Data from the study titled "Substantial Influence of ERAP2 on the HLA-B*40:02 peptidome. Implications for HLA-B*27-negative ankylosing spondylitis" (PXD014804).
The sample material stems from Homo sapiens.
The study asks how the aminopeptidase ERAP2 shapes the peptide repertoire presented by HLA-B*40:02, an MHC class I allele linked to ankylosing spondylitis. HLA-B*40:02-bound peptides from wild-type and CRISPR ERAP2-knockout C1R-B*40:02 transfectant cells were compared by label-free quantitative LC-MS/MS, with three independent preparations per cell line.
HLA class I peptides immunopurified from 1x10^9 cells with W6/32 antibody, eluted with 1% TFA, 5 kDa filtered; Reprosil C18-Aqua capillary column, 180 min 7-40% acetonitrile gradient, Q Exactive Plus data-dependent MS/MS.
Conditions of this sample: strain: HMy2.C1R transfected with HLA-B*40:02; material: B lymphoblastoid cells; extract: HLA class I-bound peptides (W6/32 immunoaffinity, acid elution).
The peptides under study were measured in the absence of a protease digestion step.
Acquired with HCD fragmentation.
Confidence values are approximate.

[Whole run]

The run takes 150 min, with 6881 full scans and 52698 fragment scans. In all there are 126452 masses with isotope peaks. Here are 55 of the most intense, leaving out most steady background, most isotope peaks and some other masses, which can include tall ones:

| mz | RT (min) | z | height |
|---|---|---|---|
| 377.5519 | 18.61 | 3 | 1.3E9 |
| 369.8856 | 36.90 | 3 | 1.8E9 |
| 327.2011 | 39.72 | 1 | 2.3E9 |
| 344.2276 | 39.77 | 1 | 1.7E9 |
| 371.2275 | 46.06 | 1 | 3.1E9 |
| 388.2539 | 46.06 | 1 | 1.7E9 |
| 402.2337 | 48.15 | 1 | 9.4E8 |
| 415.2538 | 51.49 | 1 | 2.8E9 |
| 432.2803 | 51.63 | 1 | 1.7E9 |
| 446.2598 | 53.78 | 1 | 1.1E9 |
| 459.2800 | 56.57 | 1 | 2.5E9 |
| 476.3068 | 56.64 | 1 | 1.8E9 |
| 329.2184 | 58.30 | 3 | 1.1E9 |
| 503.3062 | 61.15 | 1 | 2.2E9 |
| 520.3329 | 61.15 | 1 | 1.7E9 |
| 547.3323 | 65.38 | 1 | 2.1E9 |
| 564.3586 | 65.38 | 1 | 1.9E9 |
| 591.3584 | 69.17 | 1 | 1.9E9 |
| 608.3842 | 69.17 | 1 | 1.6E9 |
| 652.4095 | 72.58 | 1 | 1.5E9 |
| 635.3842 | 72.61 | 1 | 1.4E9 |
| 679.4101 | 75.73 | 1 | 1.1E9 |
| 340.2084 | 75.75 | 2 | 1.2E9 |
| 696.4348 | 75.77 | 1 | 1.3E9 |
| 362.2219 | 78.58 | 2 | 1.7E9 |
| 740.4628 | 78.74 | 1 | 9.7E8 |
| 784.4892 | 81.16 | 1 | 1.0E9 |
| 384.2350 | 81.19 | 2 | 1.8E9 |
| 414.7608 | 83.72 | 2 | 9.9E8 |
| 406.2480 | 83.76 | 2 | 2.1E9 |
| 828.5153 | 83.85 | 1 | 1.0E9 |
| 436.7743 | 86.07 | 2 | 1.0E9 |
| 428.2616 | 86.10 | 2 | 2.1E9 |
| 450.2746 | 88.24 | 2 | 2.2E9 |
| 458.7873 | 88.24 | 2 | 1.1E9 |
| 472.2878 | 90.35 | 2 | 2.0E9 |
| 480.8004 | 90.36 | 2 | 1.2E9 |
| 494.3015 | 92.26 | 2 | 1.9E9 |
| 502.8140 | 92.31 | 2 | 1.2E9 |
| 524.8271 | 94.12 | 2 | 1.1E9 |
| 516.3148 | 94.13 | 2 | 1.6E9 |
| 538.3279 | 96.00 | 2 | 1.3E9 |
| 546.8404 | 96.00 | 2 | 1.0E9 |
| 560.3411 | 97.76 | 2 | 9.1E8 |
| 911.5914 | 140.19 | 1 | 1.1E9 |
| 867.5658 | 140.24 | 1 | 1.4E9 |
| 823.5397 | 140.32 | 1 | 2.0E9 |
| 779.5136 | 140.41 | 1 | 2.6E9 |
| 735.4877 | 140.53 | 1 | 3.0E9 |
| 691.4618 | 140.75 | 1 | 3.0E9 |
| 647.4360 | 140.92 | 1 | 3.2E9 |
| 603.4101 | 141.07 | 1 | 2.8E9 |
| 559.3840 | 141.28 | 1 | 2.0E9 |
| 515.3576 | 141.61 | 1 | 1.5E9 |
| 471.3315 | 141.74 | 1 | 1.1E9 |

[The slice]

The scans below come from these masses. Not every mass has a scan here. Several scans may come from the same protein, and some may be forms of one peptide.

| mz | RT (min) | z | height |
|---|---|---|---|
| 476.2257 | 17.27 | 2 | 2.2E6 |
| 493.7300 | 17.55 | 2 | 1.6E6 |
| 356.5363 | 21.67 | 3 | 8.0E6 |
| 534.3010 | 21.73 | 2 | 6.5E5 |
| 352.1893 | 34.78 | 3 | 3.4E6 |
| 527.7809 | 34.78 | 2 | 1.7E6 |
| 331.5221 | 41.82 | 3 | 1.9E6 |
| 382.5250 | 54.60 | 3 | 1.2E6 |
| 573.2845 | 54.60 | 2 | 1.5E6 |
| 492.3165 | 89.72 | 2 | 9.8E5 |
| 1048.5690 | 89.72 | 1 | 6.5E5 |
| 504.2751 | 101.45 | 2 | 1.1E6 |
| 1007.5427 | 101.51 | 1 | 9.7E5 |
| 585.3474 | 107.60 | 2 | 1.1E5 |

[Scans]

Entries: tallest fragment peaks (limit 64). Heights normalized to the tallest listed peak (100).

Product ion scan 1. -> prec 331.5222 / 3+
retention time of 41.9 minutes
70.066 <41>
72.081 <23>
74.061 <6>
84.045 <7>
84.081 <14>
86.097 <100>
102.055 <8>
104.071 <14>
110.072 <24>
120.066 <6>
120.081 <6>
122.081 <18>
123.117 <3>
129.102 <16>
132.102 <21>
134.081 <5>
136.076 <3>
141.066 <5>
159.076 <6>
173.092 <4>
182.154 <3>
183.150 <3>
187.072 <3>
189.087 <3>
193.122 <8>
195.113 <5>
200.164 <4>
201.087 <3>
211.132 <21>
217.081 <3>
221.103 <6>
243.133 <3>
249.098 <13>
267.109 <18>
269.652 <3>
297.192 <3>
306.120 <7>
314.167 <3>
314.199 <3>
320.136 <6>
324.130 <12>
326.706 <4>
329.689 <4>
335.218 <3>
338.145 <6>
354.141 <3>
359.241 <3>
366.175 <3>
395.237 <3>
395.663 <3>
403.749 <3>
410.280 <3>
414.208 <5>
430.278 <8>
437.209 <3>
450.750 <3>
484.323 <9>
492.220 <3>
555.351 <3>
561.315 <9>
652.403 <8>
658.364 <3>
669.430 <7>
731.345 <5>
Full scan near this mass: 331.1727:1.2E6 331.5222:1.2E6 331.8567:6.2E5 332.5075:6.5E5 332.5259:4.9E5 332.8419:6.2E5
Marked peaks:
- y1 +L, 132.102
- y6, 669.430
- y6^2+, 335.218
- y7^2+ +H, 403.749
- b2 +GE, 187.072
- b3 +H, 324.130
- b5 +PA, 492.220
- y2-NH3, 243.133
- y5-NH3, 555.351
- y6-NH3, 652.403
- y6-NH3^2+, 326.706
- y7-NH3^2+, 395.237
- b3-H2O, 306.120
- a2, 159.076
- internal EH-H2O, 249.098
- internal EH, 267.109
- internal PAK, 297.192
- P immonium, 70.066
- E-H2O immonium, 84.045
- K-NH3 immonium, 84.081
- L/I immonium, 86.097
- E immonium, 102.055
- H immonium, 110.072
Assignment: GEHPAKLQL (confidence 0.80)
Source protein: Rho GTPase-activating protein 31 (ARHGAP31, Q2M1Z3), if the peptide is right

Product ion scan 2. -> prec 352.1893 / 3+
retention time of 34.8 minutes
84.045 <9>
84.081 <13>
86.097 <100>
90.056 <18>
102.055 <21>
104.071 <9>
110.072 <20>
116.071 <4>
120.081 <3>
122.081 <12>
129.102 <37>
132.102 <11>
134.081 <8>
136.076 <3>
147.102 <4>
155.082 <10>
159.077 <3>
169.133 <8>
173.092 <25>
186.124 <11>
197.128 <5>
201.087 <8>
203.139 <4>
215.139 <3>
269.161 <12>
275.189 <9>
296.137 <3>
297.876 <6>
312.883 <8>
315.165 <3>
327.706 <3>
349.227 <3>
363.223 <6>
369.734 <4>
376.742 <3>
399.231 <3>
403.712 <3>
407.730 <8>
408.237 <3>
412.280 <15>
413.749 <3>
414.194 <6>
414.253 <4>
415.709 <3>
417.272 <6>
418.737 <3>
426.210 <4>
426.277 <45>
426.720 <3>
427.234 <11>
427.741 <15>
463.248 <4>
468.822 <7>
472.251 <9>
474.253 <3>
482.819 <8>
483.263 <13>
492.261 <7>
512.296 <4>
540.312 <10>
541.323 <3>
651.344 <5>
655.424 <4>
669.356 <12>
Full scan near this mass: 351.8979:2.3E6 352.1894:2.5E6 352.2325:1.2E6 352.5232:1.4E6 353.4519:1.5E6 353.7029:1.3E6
Marked peaks:
- y1 +L, 132.102
- y2 +H, 269.161
- y4 +GT, 427.234
- y5 +L, 540.312
- y6 +E, 669.356
- y7^2+ +K, 399.231
- y8^2+ +G, 427.741
- y9^2+ +E, 492.261
- b2 +AE, 201.087
- y6-H2O, 651.344
- y8-H2O^2+, 418.737
- y9-H2O^2+, 483.263
- a2, 173.092
- internal GT, 159.077
- internal GK, 186.124
- internal GTH, 296.137
- internal EGK, 315.165
- E-H2O immonium, 84.045
- K-NH3 immonium, 84.081
- L/I immonium, 86.097
- E immonium, 102.055
- H immonium, 110.072
Assignment: AEGKELGTHL (confidence 0.99)
Source protein: Rho GTPase-activating protein 31 (ARHGAP31, Q2M1Z3)

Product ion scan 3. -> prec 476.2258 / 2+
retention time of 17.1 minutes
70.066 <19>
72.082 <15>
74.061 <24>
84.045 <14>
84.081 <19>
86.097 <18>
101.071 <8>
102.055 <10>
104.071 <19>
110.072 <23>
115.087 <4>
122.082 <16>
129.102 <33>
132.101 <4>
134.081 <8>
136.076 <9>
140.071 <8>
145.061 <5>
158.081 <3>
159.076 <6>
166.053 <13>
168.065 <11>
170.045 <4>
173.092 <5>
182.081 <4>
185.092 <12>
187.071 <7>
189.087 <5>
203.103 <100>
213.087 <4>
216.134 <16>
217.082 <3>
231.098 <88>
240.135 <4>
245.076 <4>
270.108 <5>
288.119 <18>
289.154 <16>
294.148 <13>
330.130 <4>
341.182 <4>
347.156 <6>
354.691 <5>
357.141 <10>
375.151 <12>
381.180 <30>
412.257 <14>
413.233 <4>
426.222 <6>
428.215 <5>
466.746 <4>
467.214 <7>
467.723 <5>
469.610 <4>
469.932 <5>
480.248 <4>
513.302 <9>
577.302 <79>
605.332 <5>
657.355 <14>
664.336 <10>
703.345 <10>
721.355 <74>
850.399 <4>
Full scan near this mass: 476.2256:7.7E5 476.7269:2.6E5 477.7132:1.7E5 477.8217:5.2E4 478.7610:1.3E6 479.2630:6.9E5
Marked peaks:
- y1 +M(ox), 166.053
- y2 +K, 294.148
- y3 +S, 381.180
- y4 +V, 480.248
- y5 +P, 577.302
- y5^2+, 289.154
- y6 +S, 664.336
- y7 +G, 721.355
- y8 +E, 850.399
- b2 +TE, 231.098
- b3 +G, 288.119
- b4 +S, 375.151
- y5-CH4SO, 513.302
- y7-CH4SO, 657.355
- y7-H2O, 703.345
- b2-H2O, 213.087
- b3-H2O, 270.108
- b4-H2O, 357.141
- a1, 74.061
- a2, 203.103
- a4, 347.156
- internal GS, 145.061
- internal EG-CO, 159.076
- internal SP, 185.092
- internal EG, 187.071
- internal SK, 216.134
- internal GSPV, 341.182
- internal PVSK, 412.257
- P immonium, 70.066
- V immonium, 72.082
- E-H2O immonium, 84.045
- K-NH3 immonium, 84.081
- E immonium, 102.055
Assignment: TEGSPVSKM(ox) (confidence 0.99)
Source protein: Protein FAM83D (FAM83D, Q9H4H8)

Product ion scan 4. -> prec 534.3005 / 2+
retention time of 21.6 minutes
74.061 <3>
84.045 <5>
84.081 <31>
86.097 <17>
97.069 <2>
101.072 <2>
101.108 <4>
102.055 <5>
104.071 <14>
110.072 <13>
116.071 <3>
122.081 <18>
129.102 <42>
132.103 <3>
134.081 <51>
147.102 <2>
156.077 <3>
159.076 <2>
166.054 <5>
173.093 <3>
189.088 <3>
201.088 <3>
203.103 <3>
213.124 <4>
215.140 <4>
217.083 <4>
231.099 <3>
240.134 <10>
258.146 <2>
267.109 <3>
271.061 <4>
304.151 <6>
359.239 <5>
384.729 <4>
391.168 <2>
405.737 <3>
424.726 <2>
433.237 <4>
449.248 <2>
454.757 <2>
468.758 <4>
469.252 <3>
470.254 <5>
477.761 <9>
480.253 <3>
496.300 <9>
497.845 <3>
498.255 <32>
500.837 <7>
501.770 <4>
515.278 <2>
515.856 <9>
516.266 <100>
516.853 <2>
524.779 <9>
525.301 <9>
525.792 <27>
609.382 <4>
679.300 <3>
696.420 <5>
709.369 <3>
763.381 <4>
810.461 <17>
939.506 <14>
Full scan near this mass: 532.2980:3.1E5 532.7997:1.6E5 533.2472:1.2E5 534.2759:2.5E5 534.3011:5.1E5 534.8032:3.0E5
Marked peaks:
- y1 +L, 132.103
- y3 +RA, 359.239
- y4 +H, 496.300
- y5 +L, 609.382
- y6 +S, 696.420
- y7 +N, 810.461
- y7^2+, 405.737
- y8 +E, 939.506
- y8^2+, 470.254
- b2 +KE, 258.146
- b6, 709.369
- b7^2+ +R, 433.237
- b8^2+ +A, 468.758
- b2-H2O, 240.134
- b7-NH3^2+, 424.726
- a1, 101.108
- p-H2O^2+, 525.301
- p-NH3^2+, 525.792
- E-H2O immonium, 84.045
- K-NH3 immonium, 84.081
- L/I immonium, 86.097
- E immonium, 102.055
- H immonium, 110.072
Assignment: KENSLHRAL (confidence 0.99)
Source protein: WD40 repeat-containing protein SMU1 (SMU1, Q2TAY7)

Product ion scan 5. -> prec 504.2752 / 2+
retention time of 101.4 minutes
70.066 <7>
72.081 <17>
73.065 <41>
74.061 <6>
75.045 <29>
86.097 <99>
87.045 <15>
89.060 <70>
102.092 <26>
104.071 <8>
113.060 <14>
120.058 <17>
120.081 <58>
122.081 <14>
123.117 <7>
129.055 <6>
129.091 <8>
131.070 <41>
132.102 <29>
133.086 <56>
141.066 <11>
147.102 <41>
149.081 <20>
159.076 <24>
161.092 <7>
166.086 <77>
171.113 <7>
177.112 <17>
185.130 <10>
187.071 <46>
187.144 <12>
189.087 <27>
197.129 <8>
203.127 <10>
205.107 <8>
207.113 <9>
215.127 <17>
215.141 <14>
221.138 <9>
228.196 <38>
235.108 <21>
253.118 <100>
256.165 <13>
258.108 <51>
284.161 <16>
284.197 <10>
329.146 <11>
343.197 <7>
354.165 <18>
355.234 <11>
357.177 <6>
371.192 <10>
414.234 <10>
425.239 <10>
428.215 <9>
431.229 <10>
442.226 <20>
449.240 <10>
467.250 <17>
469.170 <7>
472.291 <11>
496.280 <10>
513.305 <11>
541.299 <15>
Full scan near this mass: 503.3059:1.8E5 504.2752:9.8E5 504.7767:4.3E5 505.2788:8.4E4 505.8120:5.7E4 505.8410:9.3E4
Marked peaks:
- y1 +F, 166.086
- y2 +S, 253.118
- y3 +T, 354.165
- y4 +L, 467.250
- b2 +GE, 187.071
- b3 +A, 258.108
- b4 +L, 371.192
- b5 +A, 442.226
- b6 +V, 541.299
- y2-H2O, 235.108
- y4-H2O, 449.240
- a2, 159.076
- a4, 343.197
- a5, 414.234
- a6, 513.305
- internal TS-CO, 161.092
- internal AV, 171.113
- internal AL, 185.130
- internal LT-CO, 187.144
- internal TS, 189.087
- internal LT-H2O, 197.129
- internal LT, 215.141
- internal ALA, 256.165
- internal LAV, 284.197
- internal ALAV, 355.234
- V immonium, 72.081
- T immonium, 74.061
- L/I immonium, 86.097
- F immonium, 120.081
Assignment: GEALAVLTSF (confidence 0.99)
Source protein: Extended synaptotagmin-1 (ESYT1, Q9BSJ8)

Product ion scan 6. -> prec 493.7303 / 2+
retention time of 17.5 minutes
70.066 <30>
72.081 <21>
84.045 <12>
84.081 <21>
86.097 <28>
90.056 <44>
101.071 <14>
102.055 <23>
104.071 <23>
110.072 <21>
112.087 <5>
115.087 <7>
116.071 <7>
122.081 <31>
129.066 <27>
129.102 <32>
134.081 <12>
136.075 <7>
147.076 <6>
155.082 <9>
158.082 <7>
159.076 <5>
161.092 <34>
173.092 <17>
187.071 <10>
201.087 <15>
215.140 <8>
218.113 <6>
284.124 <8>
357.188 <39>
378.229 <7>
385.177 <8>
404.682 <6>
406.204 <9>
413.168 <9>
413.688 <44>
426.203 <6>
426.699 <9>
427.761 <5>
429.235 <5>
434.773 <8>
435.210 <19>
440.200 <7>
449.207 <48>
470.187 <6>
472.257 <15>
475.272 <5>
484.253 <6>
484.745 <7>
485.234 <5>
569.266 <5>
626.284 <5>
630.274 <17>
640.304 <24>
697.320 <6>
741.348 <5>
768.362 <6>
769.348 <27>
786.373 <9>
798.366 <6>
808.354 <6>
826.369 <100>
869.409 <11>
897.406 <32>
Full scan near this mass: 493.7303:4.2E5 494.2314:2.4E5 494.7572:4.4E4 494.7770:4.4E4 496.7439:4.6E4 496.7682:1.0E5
Marked peaks:
- y1 +A, 90.056
- y2 +A, 161.092
- y3 +G, 218.113
- y7, 630.274
- y8 +R, 786.373
- b2 +AE, 201.087
- b3 +R, 357.188
- b6 +PGE, 640.304
- b7 +E, 769.348
- b7^2+, 385.177
- b8 +G, 826.369
- b8^2+, 413.688
- b9 +A, 897.406
- b9^2+, 449.207
- y8-H2O, 768.362
- b8-H2O, 808.354
- b8-H2O^2+, 404.682
- b9-H2O^2+, 440.200
- a2, 173.092
- a7, 741.348
- a9, 869.409
- internal GA-CO, 101.071
- internal GA, 129.066
- internal PG, 155.082
- internal GE-CO, 159.076
- internal GE, 187.071
- internal PGE, 284.124
- internal PGEE, 413.168
- internal PGEEG, 470.187
- P immonium, 70.066
- E-H2O immonium, 84.045
- E immonium, 102.055
- R-NH3 immonium, 112.087
Assignment: AERPGEEGAA (confidence 0.99)
Source protein: Protein FAM83D (FAM83D, Q9H4H8)

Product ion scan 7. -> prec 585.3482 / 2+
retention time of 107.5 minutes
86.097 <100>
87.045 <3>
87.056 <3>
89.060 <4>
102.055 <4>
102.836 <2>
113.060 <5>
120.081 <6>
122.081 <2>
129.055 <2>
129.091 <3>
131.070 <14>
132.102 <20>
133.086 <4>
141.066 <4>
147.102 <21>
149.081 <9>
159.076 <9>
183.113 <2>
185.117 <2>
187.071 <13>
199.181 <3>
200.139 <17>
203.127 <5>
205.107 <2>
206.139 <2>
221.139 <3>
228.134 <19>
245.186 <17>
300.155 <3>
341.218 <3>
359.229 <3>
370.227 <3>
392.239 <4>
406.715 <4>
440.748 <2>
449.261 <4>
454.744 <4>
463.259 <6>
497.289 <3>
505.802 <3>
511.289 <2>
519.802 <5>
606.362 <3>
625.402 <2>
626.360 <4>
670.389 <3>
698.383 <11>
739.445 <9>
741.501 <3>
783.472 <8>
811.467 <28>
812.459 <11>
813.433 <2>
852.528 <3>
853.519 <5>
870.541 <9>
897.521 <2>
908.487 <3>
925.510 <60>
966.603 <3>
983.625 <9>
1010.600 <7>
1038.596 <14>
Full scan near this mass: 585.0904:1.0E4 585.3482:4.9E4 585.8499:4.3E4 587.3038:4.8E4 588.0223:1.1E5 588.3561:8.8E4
Marked peaks:
- y1 +L, 132.102
- y2 +L, 245.186
- y3 +N, 359.229
- y6 +RLI, 741.501
- y7 +E, 870.541
- y8 +I, 983.625
- b2 +GE, 187.071
- b3 +I, 300.155
- b6 +ERL, 698.383
- b7 +I, 811.467
- b8 +N, 925.510
- b8^2+, 463.259
- b9 +L, 1038.596
- b9^2+, 519.802
- y3-H2O, 341.218
- y7-H2O, 852.528
- y7-NH3, 853.519
- y8-NH3, 966.603
- b8-NH3, 908.487
- b8-NH3^2+, 454.744
- b9-NH3^2+, 511.289
- a2, 159.076
- a6, 670.389
- a7, 783.472
- a8, 897.521
- a9, 1010.600
- internal IN-CO, 200.139
- internal IN, 228.134
- L/I immonium, 86.097
- N immonium, 87.056
- E immonium, 102.055
Assignment: GEIERLINLL (confidence 0.99)
Source protein: Protein virilizer homolog (VIRMA, Q69YN4)

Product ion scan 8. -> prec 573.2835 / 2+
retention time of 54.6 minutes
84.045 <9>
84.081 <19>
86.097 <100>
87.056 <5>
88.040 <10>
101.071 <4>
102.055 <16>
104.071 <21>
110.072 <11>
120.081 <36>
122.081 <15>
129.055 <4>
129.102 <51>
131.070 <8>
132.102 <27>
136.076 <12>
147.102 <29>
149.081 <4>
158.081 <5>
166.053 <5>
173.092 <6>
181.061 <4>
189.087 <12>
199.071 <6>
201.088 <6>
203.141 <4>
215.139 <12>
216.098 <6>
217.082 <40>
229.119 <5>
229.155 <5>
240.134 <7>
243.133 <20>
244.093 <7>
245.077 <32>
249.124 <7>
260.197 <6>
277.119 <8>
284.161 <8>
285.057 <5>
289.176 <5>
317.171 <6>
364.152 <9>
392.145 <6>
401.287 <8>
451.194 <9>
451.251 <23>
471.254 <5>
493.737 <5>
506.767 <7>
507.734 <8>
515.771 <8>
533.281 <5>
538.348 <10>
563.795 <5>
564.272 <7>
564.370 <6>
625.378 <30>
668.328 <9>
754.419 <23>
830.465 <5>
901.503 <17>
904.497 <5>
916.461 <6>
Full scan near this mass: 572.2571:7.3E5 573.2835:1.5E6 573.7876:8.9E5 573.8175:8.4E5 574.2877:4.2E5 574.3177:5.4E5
Marked peaks:
- y1 +L, 132.102
- y3 +RI, 401.287
- y4 +H, 538.348
- y5 +S, 625.378
- y6 +E, 754.419
- y7^2+ +F, 451.251
- y8^2+ +E, 515.771
- b2 +DE, 245.077
- b3 +F, 392.145
- b7^2+, 451.194
- b8^2+ +I, 507.734
- y8-H2O^2+, 506.767
- a1, 88.040
- a2, 217.082
- a3, 364.152
- p-H2O^2+, 564.272
- internal EF-CO, 249.124
- internal EF, 277.119
- E-H2O immonium, 84.045
- L/I immonium, 86.097
- E immonium, 102.055
- H immonium, 110.072
- F immonium, 120.081
Assignment: DEFESHRIL (confidence 0.99)
Source protein: AP-4 complex subunit mu-1 (AP4M1, O00189)

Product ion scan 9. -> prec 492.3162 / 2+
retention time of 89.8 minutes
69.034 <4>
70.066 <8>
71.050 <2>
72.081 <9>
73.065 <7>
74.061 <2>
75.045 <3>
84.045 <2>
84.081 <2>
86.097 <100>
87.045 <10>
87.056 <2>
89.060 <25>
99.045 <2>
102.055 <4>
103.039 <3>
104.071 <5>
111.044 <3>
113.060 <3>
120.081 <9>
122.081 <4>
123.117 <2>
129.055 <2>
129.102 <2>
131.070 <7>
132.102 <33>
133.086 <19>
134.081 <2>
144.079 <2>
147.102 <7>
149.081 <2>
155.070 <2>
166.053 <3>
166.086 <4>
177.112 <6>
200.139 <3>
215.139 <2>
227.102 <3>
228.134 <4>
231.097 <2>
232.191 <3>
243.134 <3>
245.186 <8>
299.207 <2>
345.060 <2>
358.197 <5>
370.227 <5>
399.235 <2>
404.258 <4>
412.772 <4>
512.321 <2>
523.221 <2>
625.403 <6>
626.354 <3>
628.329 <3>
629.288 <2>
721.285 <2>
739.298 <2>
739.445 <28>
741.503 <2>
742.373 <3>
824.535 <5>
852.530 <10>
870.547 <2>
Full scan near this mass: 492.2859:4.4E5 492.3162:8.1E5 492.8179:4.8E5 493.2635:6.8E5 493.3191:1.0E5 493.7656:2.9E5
Compared with scan 7, this peptide measures about 186.06 Da lighter. Shared peaks include scan 7's y1, y2, y6 and y7. Shifted by that mass, divided by the ion's charge: that scan's b6 to 512.321 (b4 here), b7 to 625.403 (b5 here), b8 to 739.445 (b6 here), b8^2+ to 370.227 (b6^2+ here), b9 to 852.530 (b7 here).
Marked peaks:
- y1 +L, 132.102
- y2 +L, 245.186
- y6, 741.503
- y7 +E, 870.547
- b2 +IE, 243.134
- b3 +R, 399.235
- b4 +L, 512.321
- b5 +I, 625.403
- b6 +N, 739.445
- b6^2+, 370.227
- b7 +L, 852.530
- a2, 215.139
- a7, 824.535
- internal IN-CO, 200.139
- internal IN, 228.134
- E-H2O immonium, 84.045
- L/I immonium, 86.097
- N immonium, 87.056
- E immonium, 102.055
Assignment: IERLINLL (confidence 0.99)
Source protein: Protein virilizer homolog (VIRMA, Q69YN4)

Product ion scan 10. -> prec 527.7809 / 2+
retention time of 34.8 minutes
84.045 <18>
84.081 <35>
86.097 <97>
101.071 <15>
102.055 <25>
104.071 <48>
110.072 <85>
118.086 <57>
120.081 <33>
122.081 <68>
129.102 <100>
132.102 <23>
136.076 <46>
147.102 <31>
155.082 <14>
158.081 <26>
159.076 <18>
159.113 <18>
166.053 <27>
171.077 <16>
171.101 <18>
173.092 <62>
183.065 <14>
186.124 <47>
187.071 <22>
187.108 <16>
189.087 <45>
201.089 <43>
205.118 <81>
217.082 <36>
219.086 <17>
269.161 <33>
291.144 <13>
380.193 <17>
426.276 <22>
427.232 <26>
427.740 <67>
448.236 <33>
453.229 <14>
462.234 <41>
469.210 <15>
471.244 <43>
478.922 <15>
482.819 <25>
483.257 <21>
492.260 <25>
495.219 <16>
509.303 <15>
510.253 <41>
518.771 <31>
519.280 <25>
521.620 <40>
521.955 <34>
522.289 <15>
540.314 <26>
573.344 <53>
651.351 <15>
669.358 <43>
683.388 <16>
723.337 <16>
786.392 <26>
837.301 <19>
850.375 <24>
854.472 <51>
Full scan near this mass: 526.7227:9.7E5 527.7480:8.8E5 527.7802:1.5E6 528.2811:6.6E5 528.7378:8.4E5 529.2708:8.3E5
Same neutral mass as scan 2, in a different charge state and at about the same time. The peaks in common include that scan's b2, y1, y2, y4, y5, y6, y8^2+ and y9^2+.
Marked peaks:
- y1 +L, 132.102
- y2 +H, 269.161
- y4 +GT, 427.232
- y5 +L, 540.314
- y6 +E, 669.358
- y8 +GK, 854.472
- y8^2+, 427.740
- y9^2+ +E, 492.260
- b2 +AE, 201.089
- b8, 786.392
- b9^2+ +H, 462.234
- y6-H2O, 651.351
- y9-H2O^2+, 483.257
- b9-H2O^2+, 453.229
- a2, 173.092
- p-H2O^2+, 518.771
- E-H2O immonium, 84.045
- K-NH3 immonium, 84.081
- L/I immonium, 86.097
- E immonium, 102.055
- H immonium, 110.072
Assignment: AEGKELGTHL (confidence 0.99)
Source protein: Rho GTPase-activating protein 31 (ARHGAP31, Q2M1Z3)

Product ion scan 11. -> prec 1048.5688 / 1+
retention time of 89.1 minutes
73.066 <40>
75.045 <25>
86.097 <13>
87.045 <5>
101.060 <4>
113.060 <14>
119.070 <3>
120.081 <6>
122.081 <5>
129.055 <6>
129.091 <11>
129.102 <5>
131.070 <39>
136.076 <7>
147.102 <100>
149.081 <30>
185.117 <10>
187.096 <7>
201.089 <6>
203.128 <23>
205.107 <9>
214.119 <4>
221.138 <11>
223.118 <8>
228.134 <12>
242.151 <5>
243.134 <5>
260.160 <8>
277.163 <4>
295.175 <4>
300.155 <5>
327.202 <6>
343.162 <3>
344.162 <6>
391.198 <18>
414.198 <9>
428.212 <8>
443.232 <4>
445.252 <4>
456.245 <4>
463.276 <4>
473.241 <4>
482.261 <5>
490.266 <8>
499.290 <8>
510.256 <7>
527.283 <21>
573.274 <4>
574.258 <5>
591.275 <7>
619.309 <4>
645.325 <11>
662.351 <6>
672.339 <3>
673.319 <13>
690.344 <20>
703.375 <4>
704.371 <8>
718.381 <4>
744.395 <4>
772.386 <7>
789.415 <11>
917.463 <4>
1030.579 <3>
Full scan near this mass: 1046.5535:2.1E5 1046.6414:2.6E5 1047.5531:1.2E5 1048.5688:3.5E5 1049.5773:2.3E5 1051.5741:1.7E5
Marked peaks:
- y2 +QI, 260.160
- b2 +AE, 201.089
- b3 +V, 300.155
- b4 +N, 414.198
- b5 +L, 527.283
- b6 +Y, 690.344
- b7 +V, 789.415
- y2-H2O, 242.151
- b5-NH3, 510.256
- b6-H2O, 672.339
- b6-NH3, 673.319
- b7-NH3, 772.386
- a5, 499.290
- a6, 662.351
- internal VNL, 327.202
- internal EVN, 343.162
- internal NLY, 391.198
- internal EVNL, 456.245
- internal VNLY, 490.266
- L/I immonium, 86.097
- Y immonium, 136.076
Assignment: AEVNLYVQI (confidence 0.99)
Source protein: Maspardin (SPG21, Q9NZD8)

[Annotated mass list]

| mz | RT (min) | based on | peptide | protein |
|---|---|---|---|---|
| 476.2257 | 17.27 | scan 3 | TEGSPVSKM(ox) | FAM83D |
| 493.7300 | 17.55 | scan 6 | AERPGEEGAA | FAM83D |
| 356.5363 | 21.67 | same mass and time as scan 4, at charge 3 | KENSLHRAL | SMU1 |
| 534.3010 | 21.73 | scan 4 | KENSLHRAL | SMU1 |
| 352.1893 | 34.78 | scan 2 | AEGKELGTHL | ARHGAP31 |
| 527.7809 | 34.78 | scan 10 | AEGKELGTHL | ARHGAP31 |
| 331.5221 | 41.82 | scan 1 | GEHPAKLQL (uncertain) | ARHGAP31, if the peptide is right |
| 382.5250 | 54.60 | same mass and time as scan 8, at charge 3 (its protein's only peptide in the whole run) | DEFESHRIL | AP4M1 (rests on one peptide) |
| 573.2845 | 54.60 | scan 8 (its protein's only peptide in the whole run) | DEFESHRIL | AP4M1 (rests on one peptide) |
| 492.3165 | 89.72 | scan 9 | IERLINLL | VIRMA |
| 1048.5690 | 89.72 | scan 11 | AEVNLYVQI | SPG21 |
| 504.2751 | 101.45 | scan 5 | GEALAVLTSF | ESYT1 |
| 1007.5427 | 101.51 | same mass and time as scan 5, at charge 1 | GEALAVLTSF | ESYT1 |
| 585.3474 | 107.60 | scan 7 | GEIERLINLL | VIRMA |

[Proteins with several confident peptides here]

- Scans 3 and 6: 2 peptides of Protein FAM83D (FAM83D, Q9H4H8). These scans cover residues 72-81 and 459-467 of its 585 residues.
- Scans 7 and 9: 2 peptides of Protein virilizer homolog (VIRMA, Q69YN4). These scans cover residues 622-631 of its 1812 residues.